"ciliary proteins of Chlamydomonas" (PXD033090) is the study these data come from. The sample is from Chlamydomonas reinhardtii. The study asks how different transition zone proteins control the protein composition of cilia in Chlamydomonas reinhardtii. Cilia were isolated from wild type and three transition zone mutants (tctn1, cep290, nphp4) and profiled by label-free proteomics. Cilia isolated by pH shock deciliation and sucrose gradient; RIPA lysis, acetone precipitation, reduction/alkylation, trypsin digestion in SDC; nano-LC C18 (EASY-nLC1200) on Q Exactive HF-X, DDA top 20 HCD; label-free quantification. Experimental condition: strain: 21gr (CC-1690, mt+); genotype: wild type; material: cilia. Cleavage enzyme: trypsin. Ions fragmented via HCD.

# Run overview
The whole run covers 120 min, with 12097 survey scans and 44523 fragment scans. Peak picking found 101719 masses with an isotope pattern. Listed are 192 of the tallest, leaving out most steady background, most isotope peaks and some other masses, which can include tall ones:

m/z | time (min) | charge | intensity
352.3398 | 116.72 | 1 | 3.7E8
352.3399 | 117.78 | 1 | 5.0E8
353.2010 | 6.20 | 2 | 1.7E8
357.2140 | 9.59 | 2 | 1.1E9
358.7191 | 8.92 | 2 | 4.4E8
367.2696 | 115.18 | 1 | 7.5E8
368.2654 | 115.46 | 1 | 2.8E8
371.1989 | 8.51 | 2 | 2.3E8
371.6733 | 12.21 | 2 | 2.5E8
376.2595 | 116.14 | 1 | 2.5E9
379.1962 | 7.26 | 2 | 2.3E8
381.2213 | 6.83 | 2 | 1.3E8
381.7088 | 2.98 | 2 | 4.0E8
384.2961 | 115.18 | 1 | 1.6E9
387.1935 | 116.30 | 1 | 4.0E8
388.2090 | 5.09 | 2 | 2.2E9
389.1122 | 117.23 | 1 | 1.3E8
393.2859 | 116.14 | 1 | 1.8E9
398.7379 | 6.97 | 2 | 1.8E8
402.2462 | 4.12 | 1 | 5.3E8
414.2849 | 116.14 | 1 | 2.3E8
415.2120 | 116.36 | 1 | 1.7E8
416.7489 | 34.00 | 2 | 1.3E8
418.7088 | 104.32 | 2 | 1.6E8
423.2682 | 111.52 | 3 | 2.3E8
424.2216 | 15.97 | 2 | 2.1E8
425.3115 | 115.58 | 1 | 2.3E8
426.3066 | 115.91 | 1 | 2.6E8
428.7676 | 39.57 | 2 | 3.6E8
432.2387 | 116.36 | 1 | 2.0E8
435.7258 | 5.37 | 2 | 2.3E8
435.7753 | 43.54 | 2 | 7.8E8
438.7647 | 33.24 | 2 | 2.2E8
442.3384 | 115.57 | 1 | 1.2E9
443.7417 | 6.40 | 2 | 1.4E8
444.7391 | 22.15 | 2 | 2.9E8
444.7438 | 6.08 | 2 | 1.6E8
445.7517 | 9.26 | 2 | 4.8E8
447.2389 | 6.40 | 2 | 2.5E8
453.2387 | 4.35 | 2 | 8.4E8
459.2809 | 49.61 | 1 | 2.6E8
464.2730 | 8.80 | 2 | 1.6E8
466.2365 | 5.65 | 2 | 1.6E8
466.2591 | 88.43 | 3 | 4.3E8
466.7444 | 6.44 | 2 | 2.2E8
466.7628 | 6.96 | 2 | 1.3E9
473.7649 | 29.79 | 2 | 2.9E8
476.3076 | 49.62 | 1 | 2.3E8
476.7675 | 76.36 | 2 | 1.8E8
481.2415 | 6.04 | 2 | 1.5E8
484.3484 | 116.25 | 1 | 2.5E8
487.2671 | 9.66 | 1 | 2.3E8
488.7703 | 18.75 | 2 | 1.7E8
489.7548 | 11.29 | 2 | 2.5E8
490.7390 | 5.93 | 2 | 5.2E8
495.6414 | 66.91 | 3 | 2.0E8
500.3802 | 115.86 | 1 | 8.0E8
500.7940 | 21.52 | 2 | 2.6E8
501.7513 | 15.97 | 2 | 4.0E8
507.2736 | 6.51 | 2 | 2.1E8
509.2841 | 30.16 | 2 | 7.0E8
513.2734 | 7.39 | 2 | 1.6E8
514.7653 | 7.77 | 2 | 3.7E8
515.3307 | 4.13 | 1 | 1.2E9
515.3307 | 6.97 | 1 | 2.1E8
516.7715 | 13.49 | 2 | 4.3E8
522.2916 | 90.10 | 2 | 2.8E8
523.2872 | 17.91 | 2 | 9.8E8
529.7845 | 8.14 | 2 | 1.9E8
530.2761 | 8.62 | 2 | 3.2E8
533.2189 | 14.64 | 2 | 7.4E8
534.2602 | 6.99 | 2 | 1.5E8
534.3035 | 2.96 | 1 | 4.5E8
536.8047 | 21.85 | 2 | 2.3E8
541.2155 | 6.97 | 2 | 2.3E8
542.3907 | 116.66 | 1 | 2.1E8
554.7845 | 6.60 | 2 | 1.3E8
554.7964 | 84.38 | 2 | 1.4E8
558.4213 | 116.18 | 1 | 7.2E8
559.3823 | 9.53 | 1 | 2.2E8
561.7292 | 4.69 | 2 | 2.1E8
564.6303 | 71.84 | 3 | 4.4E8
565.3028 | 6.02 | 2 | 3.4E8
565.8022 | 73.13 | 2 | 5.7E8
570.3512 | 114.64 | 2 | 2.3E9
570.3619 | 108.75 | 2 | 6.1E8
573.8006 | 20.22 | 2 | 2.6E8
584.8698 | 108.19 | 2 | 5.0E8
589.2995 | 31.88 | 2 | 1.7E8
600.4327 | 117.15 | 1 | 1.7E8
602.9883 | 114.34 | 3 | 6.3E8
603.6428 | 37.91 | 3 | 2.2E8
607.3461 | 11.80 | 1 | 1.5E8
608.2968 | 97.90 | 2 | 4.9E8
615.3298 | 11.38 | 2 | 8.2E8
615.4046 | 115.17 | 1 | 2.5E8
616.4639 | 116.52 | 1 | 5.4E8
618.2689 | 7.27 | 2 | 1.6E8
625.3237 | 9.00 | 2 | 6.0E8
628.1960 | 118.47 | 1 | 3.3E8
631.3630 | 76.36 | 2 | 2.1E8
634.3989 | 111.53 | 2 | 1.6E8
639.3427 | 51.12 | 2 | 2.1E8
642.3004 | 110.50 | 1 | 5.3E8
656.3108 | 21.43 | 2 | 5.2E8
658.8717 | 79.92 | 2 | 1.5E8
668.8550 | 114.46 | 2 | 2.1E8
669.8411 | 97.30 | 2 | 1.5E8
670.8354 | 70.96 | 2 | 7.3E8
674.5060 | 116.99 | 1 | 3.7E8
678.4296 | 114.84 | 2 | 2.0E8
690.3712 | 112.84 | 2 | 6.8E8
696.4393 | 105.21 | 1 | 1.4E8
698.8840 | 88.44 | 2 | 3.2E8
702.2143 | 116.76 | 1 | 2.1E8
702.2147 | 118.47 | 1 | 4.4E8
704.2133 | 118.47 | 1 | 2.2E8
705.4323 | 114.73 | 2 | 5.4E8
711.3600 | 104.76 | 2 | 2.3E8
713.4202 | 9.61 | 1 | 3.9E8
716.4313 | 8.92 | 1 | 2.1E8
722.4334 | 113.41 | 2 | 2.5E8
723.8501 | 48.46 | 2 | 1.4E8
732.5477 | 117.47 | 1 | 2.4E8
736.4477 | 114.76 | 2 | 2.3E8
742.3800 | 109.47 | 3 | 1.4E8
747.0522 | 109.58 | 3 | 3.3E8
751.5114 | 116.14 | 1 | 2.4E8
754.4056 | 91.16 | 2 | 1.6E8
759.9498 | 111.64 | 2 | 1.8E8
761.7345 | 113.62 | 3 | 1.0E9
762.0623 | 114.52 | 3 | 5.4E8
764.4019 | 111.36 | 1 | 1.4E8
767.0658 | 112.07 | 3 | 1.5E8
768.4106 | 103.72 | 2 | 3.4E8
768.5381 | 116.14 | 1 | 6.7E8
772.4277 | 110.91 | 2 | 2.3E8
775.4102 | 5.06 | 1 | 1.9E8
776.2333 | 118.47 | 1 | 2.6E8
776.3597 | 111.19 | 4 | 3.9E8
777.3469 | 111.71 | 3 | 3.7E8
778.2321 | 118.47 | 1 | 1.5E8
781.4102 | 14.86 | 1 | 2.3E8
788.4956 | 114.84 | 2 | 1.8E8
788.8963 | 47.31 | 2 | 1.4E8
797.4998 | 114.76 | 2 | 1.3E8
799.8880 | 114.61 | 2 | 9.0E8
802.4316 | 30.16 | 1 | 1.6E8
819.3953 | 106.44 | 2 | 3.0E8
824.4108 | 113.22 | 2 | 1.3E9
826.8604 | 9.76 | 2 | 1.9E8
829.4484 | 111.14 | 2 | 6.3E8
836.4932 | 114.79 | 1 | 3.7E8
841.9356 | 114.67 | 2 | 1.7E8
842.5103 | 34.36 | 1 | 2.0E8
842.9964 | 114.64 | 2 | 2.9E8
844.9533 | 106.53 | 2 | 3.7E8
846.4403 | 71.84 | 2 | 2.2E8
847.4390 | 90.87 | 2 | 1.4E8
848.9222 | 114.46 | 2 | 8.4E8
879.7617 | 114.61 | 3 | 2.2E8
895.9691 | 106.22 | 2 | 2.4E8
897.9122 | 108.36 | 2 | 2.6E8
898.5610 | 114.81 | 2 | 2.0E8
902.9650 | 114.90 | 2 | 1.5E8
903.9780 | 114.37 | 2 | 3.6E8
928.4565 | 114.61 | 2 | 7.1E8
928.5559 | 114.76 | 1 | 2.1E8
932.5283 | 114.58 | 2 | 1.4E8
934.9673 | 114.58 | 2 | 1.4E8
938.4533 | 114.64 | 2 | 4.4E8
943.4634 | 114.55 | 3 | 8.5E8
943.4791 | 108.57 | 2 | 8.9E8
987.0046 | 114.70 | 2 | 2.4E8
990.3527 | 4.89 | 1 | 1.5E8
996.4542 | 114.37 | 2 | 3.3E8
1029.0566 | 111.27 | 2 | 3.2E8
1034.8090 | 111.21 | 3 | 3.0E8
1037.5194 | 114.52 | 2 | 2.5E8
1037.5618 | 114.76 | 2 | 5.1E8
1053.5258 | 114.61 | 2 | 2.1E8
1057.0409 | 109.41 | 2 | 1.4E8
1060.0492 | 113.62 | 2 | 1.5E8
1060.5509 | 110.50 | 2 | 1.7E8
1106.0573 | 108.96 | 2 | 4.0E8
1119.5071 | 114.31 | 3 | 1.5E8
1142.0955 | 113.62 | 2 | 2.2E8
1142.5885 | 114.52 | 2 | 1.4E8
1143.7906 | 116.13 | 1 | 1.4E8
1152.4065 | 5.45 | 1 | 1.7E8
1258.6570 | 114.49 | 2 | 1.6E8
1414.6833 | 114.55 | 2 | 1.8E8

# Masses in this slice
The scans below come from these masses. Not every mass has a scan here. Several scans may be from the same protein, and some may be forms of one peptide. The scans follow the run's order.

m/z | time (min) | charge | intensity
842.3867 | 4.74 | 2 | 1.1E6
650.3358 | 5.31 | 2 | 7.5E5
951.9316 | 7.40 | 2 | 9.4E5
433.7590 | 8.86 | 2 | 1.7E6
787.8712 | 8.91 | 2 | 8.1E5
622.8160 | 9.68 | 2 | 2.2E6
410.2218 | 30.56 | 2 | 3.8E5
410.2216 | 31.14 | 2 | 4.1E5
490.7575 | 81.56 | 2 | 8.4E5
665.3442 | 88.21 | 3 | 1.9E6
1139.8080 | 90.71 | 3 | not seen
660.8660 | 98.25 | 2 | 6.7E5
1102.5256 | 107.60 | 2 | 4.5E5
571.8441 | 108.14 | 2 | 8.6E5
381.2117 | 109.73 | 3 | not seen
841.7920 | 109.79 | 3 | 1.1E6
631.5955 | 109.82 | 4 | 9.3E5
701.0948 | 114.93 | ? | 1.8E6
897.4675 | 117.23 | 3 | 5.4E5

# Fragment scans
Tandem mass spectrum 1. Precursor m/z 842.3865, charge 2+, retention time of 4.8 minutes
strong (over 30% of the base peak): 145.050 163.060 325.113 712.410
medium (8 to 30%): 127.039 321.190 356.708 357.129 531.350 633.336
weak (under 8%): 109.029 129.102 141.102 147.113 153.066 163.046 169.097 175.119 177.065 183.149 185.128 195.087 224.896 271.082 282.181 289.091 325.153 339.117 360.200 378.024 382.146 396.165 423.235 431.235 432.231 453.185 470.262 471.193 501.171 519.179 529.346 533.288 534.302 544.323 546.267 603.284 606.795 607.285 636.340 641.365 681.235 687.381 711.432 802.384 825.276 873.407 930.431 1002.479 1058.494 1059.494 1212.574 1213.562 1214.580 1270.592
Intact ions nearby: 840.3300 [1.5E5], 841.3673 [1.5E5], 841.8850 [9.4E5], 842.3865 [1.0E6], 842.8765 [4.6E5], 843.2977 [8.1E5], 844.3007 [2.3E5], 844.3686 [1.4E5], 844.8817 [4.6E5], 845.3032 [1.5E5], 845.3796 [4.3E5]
Fragment assignments: 147.11 (y1 +K); 546.27 (y8); 603.28 (y9 +G); 802.38 (y11 +AQ); 873.41 (y12 +A); 930.43 (y13 +G); 1058.49 (y15 +GA); 1212.57 (y17 +PG); 606.80 (y17++); 471.19 (b8); 129.10 (y1-H2O); 396.17 (b7-H2O); 453.19 (b8-H2O); 1059.49 (y15 13C)
What it could be:
1. AGGGGGGGPGGAGAAQGGGGGGGGK isolated at M+1 90%
From: Uncharacterized protein (CHLRE_16g683147v5, A0A2K3CW18)

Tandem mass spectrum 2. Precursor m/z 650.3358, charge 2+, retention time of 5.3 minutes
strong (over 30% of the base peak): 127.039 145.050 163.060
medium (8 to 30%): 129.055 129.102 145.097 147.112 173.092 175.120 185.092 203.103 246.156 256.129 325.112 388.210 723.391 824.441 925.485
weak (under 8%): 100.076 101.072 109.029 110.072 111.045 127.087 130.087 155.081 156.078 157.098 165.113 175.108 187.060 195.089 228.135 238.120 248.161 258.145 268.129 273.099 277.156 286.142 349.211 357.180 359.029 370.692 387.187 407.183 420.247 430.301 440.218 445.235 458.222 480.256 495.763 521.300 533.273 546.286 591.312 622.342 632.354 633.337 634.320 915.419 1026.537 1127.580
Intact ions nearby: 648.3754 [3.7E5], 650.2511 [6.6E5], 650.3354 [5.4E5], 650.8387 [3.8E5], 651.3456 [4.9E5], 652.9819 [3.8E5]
Fragment assignments: 147.11 (y1 +K); 248.16 (y2 +T); 349.21 (y3 +T); 420.25 (y4 +A); 521.30 (y5 +T); 622.34 (y6 +T); 723.39 (y7 +T); 824.44 (y8 +T); 925.49 (y9 +T); 1026.54 (y10 +T); 1127.58 (y11 +T); 173.09 (b2 +AT); 129.10 (y1-H2O); 130.09 (y1-NH3); 155.08 (b2-H2O); 256.13 (b3-H2O); 357.18 (b4-H2O); 458.22 (b5-H2O); 145.10 (a2)
What it could be:
1. ATTTTTTTTATTK 99%
From: Uncharacterized protein (CHLRE_07g349200v5, A0A2K3DL49)

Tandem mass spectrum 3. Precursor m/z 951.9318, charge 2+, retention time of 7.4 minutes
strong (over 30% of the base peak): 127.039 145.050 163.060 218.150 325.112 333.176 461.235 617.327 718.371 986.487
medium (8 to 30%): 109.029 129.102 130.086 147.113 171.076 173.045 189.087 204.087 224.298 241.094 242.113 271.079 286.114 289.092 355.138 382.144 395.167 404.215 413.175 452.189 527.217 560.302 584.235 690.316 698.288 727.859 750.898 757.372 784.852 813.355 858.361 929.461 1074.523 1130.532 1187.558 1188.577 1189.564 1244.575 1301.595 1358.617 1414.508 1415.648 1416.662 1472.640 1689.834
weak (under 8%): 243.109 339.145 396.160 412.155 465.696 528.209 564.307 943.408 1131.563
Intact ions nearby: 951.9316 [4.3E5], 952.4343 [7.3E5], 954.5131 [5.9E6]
Fragment assignments: 147.11 (y1 +K); 218.15 (y2 +A); 333.18 (y3 +D); 404.22 (y4 +A); 461.24 (y5 +G); 560.30 (y6 +V); 617.33 (y7 +G); 718.37 (y8 +T); 929.46 (y10 +PN); 986.49 (y11 +G); 1130.53 (y13 +GS); 1187.56 (y14 +G); 1244.58 (y15 +G); 1301.60 (y16 +G); 1358.62 (y17 +G); 1415.65 (y18 +G); 189.09 (b2 +ST); 129.10 (y1-H2O); 130.09 (y1-NH3); 784.85 (y21-H2O++); 813.36 (y22-H2O++); 171.08 (b2-H2O); 242.11 (b3-H2O); 413.18 (b6-H2O); 527.22 (b8-H2O); 584.24 (b9-H2O); 698.29 (b11-H2O); 943.41 (p-NH3++); 243.11 (internal-AGGG); 1416.66 (y18 13C)
What it could be:
1. STAGGGGGGGGGGSGPNTGVGADAK 99%
From: Uncharacterized protein (CHLRE_16g683147v5, A0A2K3CW18)

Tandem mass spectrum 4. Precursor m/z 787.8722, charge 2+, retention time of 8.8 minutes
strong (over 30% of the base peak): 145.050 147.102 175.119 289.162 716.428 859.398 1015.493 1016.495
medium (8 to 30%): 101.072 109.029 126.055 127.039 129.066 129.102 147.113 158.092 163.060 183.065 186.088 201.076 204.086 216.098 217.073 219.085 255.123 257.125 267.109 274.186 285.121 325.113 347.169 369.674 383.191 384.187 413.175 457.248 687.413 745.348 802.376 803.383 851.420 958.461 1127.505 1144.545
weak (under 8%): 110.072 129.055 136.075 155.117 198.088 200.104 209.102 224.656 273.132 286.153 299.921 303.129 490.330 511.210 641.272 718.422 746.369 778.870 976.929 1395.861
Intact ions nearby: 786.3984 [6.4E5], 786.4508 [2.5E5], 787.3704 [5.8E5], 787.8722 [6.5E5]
Fragment assignments: 175.12 (y1 +R); 289.16 (y3 +GG); 745.35 (y9); 802.38 (y10 +G); 859.40 (y11 +G); 958.46 (y12 +V); 1015.49 (y13 +G); 129.07 (b2 +AG); 216.10 (b3 +S); 303.13 (b4 +S); 158.09 (y1-NH3); 198.09 (b3-H2O); 285.12 (b4-H2O); 413.18 (b5-H2O); 101.07 (a2); 778.87 (p-NH3++); 803.38 (y10 13C); 1016.50 (y13 13C)
What it could be:
1. AGSSQQGVGGGGGGLDGGR isolated at M+1 98%
From: Uncharacterized protein (CHLRE_14g618776v5, A0A2K3CXV9)

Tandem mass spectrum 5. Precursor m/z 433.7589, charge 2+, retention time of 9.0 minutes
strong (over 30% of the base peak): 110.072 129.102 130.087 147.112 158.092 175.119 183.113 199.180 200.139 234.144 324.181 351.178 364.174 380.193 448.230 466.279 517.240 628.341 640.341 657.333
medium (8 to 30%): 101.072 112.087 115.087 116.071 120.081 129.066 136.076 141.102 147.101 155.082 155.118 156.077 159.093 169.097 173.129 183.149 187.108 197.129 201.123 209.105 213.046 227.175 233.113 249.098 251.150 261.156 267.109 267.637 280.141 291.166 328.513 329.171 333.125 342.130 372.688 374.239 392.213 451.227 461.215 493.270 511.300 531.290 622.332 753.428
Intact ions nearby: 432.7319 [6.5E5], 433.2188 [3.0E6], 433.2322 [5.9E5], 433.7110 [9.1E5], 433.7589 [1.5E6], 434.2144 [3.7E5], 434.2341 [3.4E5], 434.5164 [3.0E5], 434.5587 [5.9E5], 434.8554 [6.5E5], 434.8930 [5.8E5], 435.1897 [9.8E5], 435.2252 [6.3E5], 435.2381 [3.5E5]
Fragment assignments: 147.11 (y1 +K); 261.16 (y2 +N); 374.24 (y3 +L); 511.30 (y4 +H); 640.34 (y5 +E); 753.43 (y6 +L); 227.18 (b2 +IL); 129.10 (y1-H2O); 130.09 (y1-NH3); 622.33 (y5-H2O); 199.18 (a2); 380.19 (internal-LEH); 110.07 (imm. H)
What it could be:
1. ILEHLNK 99%
From: Obg-like ATPase 1 (CHLRE_02g104900v5, A8I495)
Looks chimeric with: AHAAPPEPSTPAR (3+), giving 175.12 (y1); 209.11 (b2); 280.14 (b3); 351.18 (b4); 448.23 (b5); 531.29 (y5); 628.34 (y6)

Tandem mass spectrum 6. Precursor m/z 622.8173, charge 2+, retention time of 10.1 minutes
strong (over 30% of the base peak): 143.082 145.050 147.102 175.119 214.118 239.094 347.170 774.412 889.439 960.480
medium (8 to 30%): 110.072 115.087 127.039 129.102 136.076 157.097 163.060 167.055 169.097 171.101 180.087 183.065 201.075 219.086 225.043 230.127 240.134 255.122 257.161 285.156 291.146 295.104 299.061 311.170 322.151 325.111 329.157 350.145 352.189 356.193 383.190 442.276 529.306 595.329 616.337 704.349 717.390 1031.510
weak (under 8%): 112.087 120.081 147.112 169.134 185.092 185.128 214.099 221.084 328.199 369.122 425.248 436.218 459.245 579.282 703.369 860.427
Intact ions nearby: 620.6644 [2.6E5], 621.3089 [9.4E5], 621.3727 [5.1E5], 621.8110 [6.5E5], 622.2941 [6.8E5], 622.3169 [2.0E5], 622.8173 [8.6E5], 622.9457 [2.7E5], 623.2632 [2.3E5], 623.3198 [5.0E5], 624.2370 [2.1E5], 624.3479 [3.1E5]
Fragment assignments: 175.12 (y1 +R); 347.17 (y3 +DG); 889.44 (y9); 960.48 (y10 +A); 1031.51 (y11 +A); 143.08 (b2 +AA); 214.12 (b3 +A); 285.16 (b4 +A); 356.19 (b5 +A); 329.16 (y3-H2O); 436.22 (y9-H2O++); 115.09 (a2); 257.16 (a4); 328.20 (a5); 112.09 (imm. R-NH3)
What it could be:
1. AAAAAAAADITDGR 90%
From: Guanylate cyclase domain-containing protein (CHLRE_07g356500v5, A0A2K3DLN4)

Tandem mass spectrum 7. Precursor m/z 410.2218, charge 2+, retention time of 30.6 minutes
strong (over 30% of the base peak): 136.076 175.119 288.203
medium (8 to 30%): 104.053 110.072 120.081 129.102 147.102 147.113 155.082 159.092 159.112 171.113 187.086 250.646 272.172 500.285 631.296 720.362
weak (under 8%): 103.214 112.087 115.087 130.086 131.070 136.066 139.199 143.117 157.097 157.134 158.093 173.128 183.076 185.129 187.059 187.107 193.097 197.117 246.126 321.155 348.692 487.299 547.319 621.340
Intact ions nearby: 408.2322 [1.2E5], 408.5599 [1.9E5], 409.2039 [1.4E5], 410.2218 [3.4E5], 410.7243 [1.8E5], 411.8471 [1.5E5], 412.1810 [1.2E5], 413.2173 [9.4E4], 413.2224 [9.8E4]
Fragment assignments: 175.12 (y1 +R); 288.20 (y2 +L); 500.29 (y4 +PD); 250.65 (y4++); 720.36 (y6 +GY); 157.10 (b2 +VG); 158.09 (y1-NH3); 129.10 (a2); 112.09 (imm. R-NH3); 136.08 (imm. Y)
What it could be:
1. VGYPDLR 95%
From: Uncharacterized protein (CHLRE_14g618776v5, A0A2K3CXV9)

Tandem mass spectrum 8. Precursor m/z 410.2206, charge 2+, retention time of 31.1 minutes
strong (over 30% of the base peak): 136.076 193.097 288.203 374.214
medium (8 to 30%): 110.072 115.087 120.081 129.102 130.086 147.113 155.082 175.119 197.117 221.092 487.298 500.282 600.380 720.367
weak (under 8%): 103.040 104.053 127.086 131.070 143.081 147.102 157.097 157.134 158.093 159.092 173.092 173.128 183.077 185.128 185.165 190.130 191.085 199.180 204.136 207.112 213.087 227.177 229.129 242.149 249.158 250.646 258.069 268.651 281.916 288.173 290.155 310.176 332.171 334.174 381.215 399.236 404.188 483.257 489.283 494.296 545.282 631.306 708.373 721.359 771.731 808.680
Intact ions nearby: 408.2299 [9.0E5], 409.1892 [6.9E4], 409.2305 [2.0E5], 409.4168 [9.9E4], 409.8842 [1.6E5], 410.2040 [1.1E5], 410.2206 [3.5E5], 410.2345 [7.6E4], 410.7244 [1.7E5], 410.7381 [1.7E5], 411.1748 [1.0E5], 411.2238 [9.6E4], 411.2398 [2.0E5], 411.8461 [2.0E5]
The same precursor as scan 7. The peaks in common include scan 7's b2, y1, y2, y4, y4++ and y6.
Fragment assignments: 175.12 (y1 +R); 288.20 (y2 +L); 500.28 (y4 +PD); 250.65 (y4++); 720.37 (y6 +GY); 157.10 (b2 +VG); 158.09 (y1-NH3); 483.26 (y4-NH3); 129.10 (a2); 136.08 (imm. Y)
What it could be:
1. VGYPDLR 95%
From: Uncharacterized protein (CHLRE_14g618776v5, A0A2K3CXV9)
Looks chimeric with: GYLLGAAR (2+), giving 221.09 (b2); 334.17 (b3); 374.21 (y4); 487.30 (y5); 600.38 (y6)

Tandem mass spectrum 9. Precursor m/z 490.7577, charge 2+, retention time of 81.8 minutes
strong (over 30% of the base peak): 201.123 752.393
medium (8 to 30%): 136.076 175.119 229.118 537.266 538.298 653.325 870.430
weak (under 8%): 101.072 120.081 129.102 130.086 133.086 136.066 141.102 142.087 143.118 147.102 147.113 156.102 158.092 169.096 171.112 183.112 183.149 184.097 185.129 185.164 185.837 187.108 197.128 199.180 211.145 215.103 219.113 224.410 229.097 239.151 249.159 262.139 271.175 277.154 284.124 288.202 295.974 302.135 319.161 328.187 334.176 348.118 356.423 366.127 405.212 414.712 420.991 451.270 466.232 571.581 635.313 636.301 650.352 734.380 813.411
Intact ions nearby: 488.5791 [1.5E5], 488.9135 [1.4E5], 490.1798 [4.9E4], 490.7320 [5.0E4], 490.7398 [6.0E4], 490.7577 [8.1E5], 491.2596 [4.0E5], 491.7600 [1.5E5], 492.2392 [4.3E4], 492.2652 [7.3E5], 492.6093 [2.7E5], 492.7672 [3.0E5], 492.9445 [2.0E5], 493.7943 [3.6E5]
Fragment assignments: 175.12 (y1 +R); 288.20 (y2 +L); 451.27 (y3 +Y); 538.30 (y4 +S); 653.33 (y5 +D); 752.39 (y6 +V); 229.12 (b2 +DI); 328.19 (b3 +V); 158.09 (y1-NH3); 271.18 (y2-NH3); 635.31 (y5-H2O); 636.30 (y5-NH3); 734.38 (y6-H2O); 201.12 (a2); 187.11 (internal-VD-CO); 215.10 (internal-VD); 249.16 (internal-YL-CO); 277.15 (internal-YL); 284.12 (internal-VDS-H2O); 302.14 (internal-VDS); 348.12 (internal-DSY-H2O); 366.13 (internal-DSY); 136.08 (imm. Y)
What it could be:
1. DIVDSYLR 99%
From: Uncharacterized protein (CHLRE_08g367250v5, A0A2K3DGY1)

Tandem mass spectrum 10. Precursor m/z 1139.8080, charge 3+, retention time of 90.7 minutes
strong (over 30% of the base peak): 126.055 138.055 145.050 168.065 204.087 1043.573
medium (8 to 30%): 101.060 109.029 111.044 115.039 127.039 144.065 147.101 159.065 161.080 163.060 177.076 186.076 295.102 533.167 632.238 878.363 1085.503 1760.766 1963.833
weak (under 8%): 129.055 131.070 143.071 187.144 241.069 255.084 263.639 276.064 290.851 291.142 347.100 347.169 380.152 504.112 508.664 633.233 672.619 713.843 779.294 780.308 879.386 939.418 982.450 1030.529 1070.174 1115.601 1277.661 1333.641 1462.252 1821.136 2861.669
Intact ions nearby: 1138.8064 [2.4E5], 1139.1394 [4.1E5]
Fragment assignments: no assignments
What it could be: no confident match

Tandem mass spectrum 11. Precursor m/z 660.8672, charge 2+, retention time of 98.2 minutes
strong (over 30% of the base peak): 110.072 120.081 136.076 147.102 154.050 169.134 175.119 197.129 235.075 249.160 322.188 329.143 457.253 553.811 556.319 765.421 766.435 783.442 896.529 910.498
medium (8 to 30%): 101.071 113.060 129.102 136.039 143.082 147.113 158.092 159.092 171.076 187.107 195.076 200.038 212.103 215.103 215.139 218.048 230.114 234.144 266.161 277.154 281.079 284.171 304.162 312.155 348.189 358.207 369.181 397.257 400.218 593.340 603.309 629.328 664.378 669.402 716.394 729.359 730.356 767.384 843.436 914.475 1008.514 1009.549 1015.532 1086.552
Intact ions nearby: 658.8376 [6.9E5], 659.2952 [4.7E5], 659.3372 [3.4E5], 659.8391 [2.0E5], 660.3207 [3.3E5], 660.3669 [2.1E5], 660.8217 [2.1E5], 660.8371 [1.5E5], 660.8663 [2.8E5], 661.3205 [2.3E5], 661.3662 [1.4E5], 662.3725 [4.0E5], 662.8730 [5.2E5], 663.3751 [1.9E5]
Fragment assignments: 147.11 (y1 +K); 284.17 (y2 +H); 397.26 (y3 +I); 910.50 (y8); 553.81 (y10++ +PV); 215.10 (b2 +VD); 312.16 (b3 +P); 129.10 (y1-H2O); 266.16 (y2-H2O); 187.11 (a2); 110.07 (imm. H)
What it could be:
1. VDPVGDLDIIHK 90%
From: Obg-like ATPase 1 (CHLRE_02g104900v5, A8I495)

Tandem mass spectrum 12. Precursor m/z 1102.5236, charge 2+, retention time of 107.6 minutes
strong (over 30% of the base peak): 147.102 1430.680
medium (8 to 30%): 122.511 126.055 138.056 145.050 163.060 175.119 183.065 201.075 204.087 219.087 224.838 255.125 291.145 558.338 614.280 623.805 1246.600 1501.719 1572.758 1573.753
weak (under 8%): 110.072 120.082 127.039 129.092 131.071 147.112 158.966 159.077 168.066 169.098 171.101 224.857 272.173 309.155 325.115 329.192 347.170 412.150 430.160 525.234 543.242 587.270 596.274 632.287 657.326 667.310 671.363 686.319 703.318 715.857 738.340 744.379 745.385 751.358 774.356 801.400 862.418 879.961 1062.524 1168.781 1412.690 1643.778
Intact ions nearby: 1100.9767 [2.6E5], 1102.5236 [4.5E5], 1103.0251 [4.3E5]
Fragment assignments: 175.12 (y1 +R); 272.17 (y2 +P); 329.19 (y3 +G); 744.38 (y8); 801.40 (y9 +G); 1062.52 (y12 +GGF); 1246.60 (y14 +PS); 623.81 (y14++); 667.31 (y15++ +S); 1430.68 (y16 +P); 715.86 (y16++); 1501.72 (y17 +A); 751.36 (y17++); 1572.76 (y18 +A); 1643.78 (y19 +A); 632.29 (b7); 703.32 (b8 +A); 774.36 (b9 +A); 1412.69 (y16-H2O); 430.16 (b5-H2O); 543.24 (b6-H2O); 614.28 (b7-H2O); 169.10 (internal-AP); 120.08 (imm. F); 1573.75 (y18 13C)
What it could be:
1. ESSSGLAAAPSPSGGFGPGGGFGPR 99%
From: Uncharacterized protein (CHLRE_16g683147v5, A0A2K3CW18)

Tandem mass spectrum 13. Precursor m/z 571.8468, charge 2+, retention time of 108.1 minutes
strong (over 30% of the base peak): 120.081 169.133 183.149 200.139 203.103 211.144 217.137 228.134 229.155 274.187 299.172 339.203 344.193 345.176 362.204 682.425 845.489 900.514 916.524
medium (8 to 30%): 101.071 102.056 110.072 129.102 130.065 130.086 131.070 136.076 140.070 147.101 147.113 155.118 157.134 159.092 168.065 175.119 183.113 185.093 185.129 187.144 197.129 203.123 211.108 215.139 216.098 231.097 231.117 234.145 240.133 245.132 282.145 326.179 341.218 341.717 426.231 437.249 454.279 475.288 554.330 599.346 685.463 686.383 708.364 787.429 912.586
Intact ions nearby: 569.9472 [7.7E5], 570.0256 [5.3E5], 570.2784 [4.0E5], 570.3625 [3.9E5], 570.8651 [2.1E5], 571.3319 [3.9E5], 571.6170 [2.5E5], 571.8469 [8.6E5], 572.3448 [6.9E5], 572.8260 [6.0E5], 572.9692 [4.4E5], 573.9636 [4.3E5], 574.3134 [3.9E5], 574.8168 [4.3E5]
Fragment assignments: 147.11 (y1 +K); 685.46 (y6); 912.59 (y9 +GGI); 231.10 (b2 +TE); 129.10 (y1-H2O); 130.09 (y1-NH3); 229.16 (y2-NH3); 203.10 (a2); 102.06 (imm. E)
What it could be:
1. TEGGIINLVVK 65%
From: Small ubiquitin-related modifier (CHLRE_16g675861v5, A0A2K3CVV1), if the peptide is right

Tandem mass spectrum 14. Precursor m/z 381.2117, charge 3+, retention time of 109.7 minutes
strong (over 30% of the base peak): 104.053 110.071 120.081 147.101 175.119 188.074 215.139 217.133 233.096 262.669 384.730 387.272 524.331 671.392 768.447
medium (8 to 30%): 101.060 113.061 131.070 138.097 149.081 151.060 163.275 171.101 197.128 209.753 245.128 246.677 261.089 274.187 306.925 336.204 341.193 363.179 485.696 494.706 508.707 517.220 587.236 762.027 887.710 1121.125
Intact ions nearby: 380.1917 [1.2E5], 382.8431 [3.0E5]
Fragment assignments: 175.12 (y1 +R); 274.19 (y2 +V); 387.27 (y3 +L); 524.33 (y4 +H); 262.67 (y4++); 671.39 (y5 +F); 336.20 (y5++); 768.45 (y6 +P); 384.73 (y6++); 261.09 (b2 +ME); 233.10 (a2); 217.13 (internal-PF-CO); 245.13 (internal-PF); 104.05 (imm. M); 110.07 (imm. H); 120.08 (imm. F)
What it could be:
1. MELPFHLVR 99%
From: Uncharacterized protein (CHLRE_16g683100v5, A0A2K3CUX6)

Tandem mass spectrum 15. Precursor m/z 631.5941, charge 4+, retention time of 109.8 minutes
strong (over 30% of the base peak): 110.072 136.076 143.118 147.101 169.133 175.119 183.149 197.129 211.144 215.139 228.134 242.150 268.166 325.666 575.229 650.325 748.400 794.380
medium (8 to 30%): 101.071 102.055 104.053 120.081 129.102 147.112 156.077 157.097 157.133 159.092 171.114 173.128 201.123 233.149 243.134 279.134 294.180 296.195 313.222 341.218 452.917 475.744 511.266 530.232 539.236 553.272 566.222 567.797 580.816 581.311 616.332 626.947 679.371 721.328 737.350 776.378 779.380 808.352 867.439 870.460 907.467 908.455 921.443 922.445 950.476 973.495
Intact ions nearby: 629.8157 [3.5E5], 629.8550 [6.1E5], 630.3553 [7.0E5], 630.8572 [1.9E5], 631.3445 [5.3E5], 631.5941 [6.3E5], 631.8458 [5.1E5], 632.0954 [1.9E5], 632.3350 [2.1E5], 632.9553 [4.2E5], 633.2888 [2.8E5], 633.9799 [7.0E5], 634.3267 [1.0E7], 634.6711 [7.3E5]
Fragment assignments: 175.12 (y1 +R); 553.27 (y4 +YQS); 650.33 (y5 +P); 325.67 (y5++); 737.35 (y6 +S); 794.38 (y7 +G); 907.47 (y8 +I); 973.50 (y18++); 171.11 (b2 +GL); 268.17 (b3 +P); 867.44 (y16-H2O++); 143.12 (a2); 242.15 (internal-AIG); 294.18 (internal-PVP); 679.37 (internal-PLPPHH); 101.07 (imm. Q); 110.07 (imm. H); 136.08 (imm. Y)
What it could be:
1. GLPVPLPPHHTSPITAIGSPYQSR isolated at M+1 90%
From: WD repeat-containing protein 54 beta-propeller domain-containing protein (CHLRE_16g694402v5, A0A2K3CSD8)

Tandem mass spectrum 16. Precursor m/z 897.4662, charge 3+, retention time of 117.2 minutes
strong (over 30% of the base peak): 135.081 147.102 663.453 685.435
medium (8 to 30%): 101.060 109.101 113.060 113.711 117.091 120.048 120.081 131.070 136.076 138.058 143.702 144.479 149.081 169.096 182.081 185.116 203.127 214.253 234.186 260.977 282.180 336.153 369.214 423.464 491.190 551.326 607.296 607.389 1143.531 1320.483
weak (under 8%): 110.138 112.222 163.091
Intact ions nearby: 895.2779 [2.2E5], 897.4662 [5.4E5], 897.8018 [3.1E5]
Fragment assignments: no assignments
What it could be: unidentified

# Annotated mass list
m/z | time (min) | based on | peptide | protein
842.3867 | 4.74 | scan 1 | AGGGGGGGPGGAGAAQGGGGGGGGK isolated at M+1 | Uncharacterized protein (A0A2K3CW18)
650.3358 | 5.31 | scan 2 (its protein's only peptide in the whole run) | ATTTTTTTTATTK | Uncharacterized protein (A0A2K3DL49) (rests on one peptide)
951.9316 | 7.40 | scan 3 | STAGGGGGGGGGGSGPNTGVGADAK | Uncharacterized protein (A0A2K3CW18)
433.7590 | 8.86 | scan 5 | ILEHLNK | Obg-like ATPase 1 (A8I495)
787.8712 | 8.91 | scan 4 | AGSSQQGVGGGGGGLDGGR isolated at M+1 | Uncharacterized protein (A0A2K3CXV9)
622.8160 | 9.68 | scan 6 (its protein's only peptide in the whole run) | AAAAAAAADITDGR | Guanylate cyclase domain-containing protein (A0A2K3DLN4) (rests on one peptide)
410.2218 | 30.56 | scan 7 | VGYPDLR | Uncharacterized protein (A0A2K3CXV9)
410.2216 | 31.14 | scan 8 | VGYPDLR | Uncharacterized protein (A0A2K3CXV9)
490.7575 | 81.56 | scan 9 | DIVDSYLR | Uncharacterized protein (A0A2K3DGY1)
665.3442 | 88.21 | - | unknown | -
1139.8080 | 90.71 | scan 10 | unknown | -
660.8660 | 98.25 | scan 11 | VDPVGDLDIIHK | Obg-like ATPase 1 (A8I495)
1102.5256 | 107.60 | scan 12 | ESSSGLAAAPSPSGGFGPGGGFGPR | Uncharacterized protein (A0A2K3CW18)
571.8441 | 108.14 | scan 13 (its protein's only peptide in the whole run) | TEGGIINLVVK (uncertain) | Small ubiquitin-related modifier (A0A2K3CVV1), if the peptide is right (rests on one peptide)
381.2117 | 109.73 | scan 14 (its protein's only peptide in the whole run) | MELPFHLVR | Uncharacterized protein (A0A2K3CUX6) (rests on one peptide)
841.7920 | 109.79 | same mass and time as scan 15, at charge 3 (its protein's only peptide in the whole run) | GLPVPLPPHHTSPITAIGSPYQSR isolated at M+1 | WD repeat-containing protein 54 beta-propeller domain-containing protein (A0A2K3CSD8) (rests on one peptide)
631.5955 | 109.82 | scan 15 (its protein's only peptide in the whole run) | GLPVPLPPHHTSPITAIGSPYQSR isolated at M+1 | WD repeat-containing protein 54 beta-propeller domain-containing protein (A0A2K3CSD8) (rests on one peptide)
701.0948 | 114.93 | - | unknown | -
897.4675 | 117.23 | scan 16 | unknown | -

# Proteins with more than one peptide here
- Scans 1, 3 and 12: 3 peptides of Uncharacterized protein (CHLRE_16g683147v5, A0A2K3CW18). These scans cover residues 540-564, 976-1000 and 1213-1237 of its 1488 residues.
- Scans 4, 7 and 8: 2 peptides of Uncharacterized protein (CHLRE_14g618776v5, A0A2K3CXV9). These scans cover residues 103-109 and 362-380 of its 536 residues.
- Scans 5 and 11: 2 peptides of Obg-like ATPase 1 (CHLRE_02g104900v5, A8I495). These scans cover residues 138-149 and 188-194 of its 391 residues.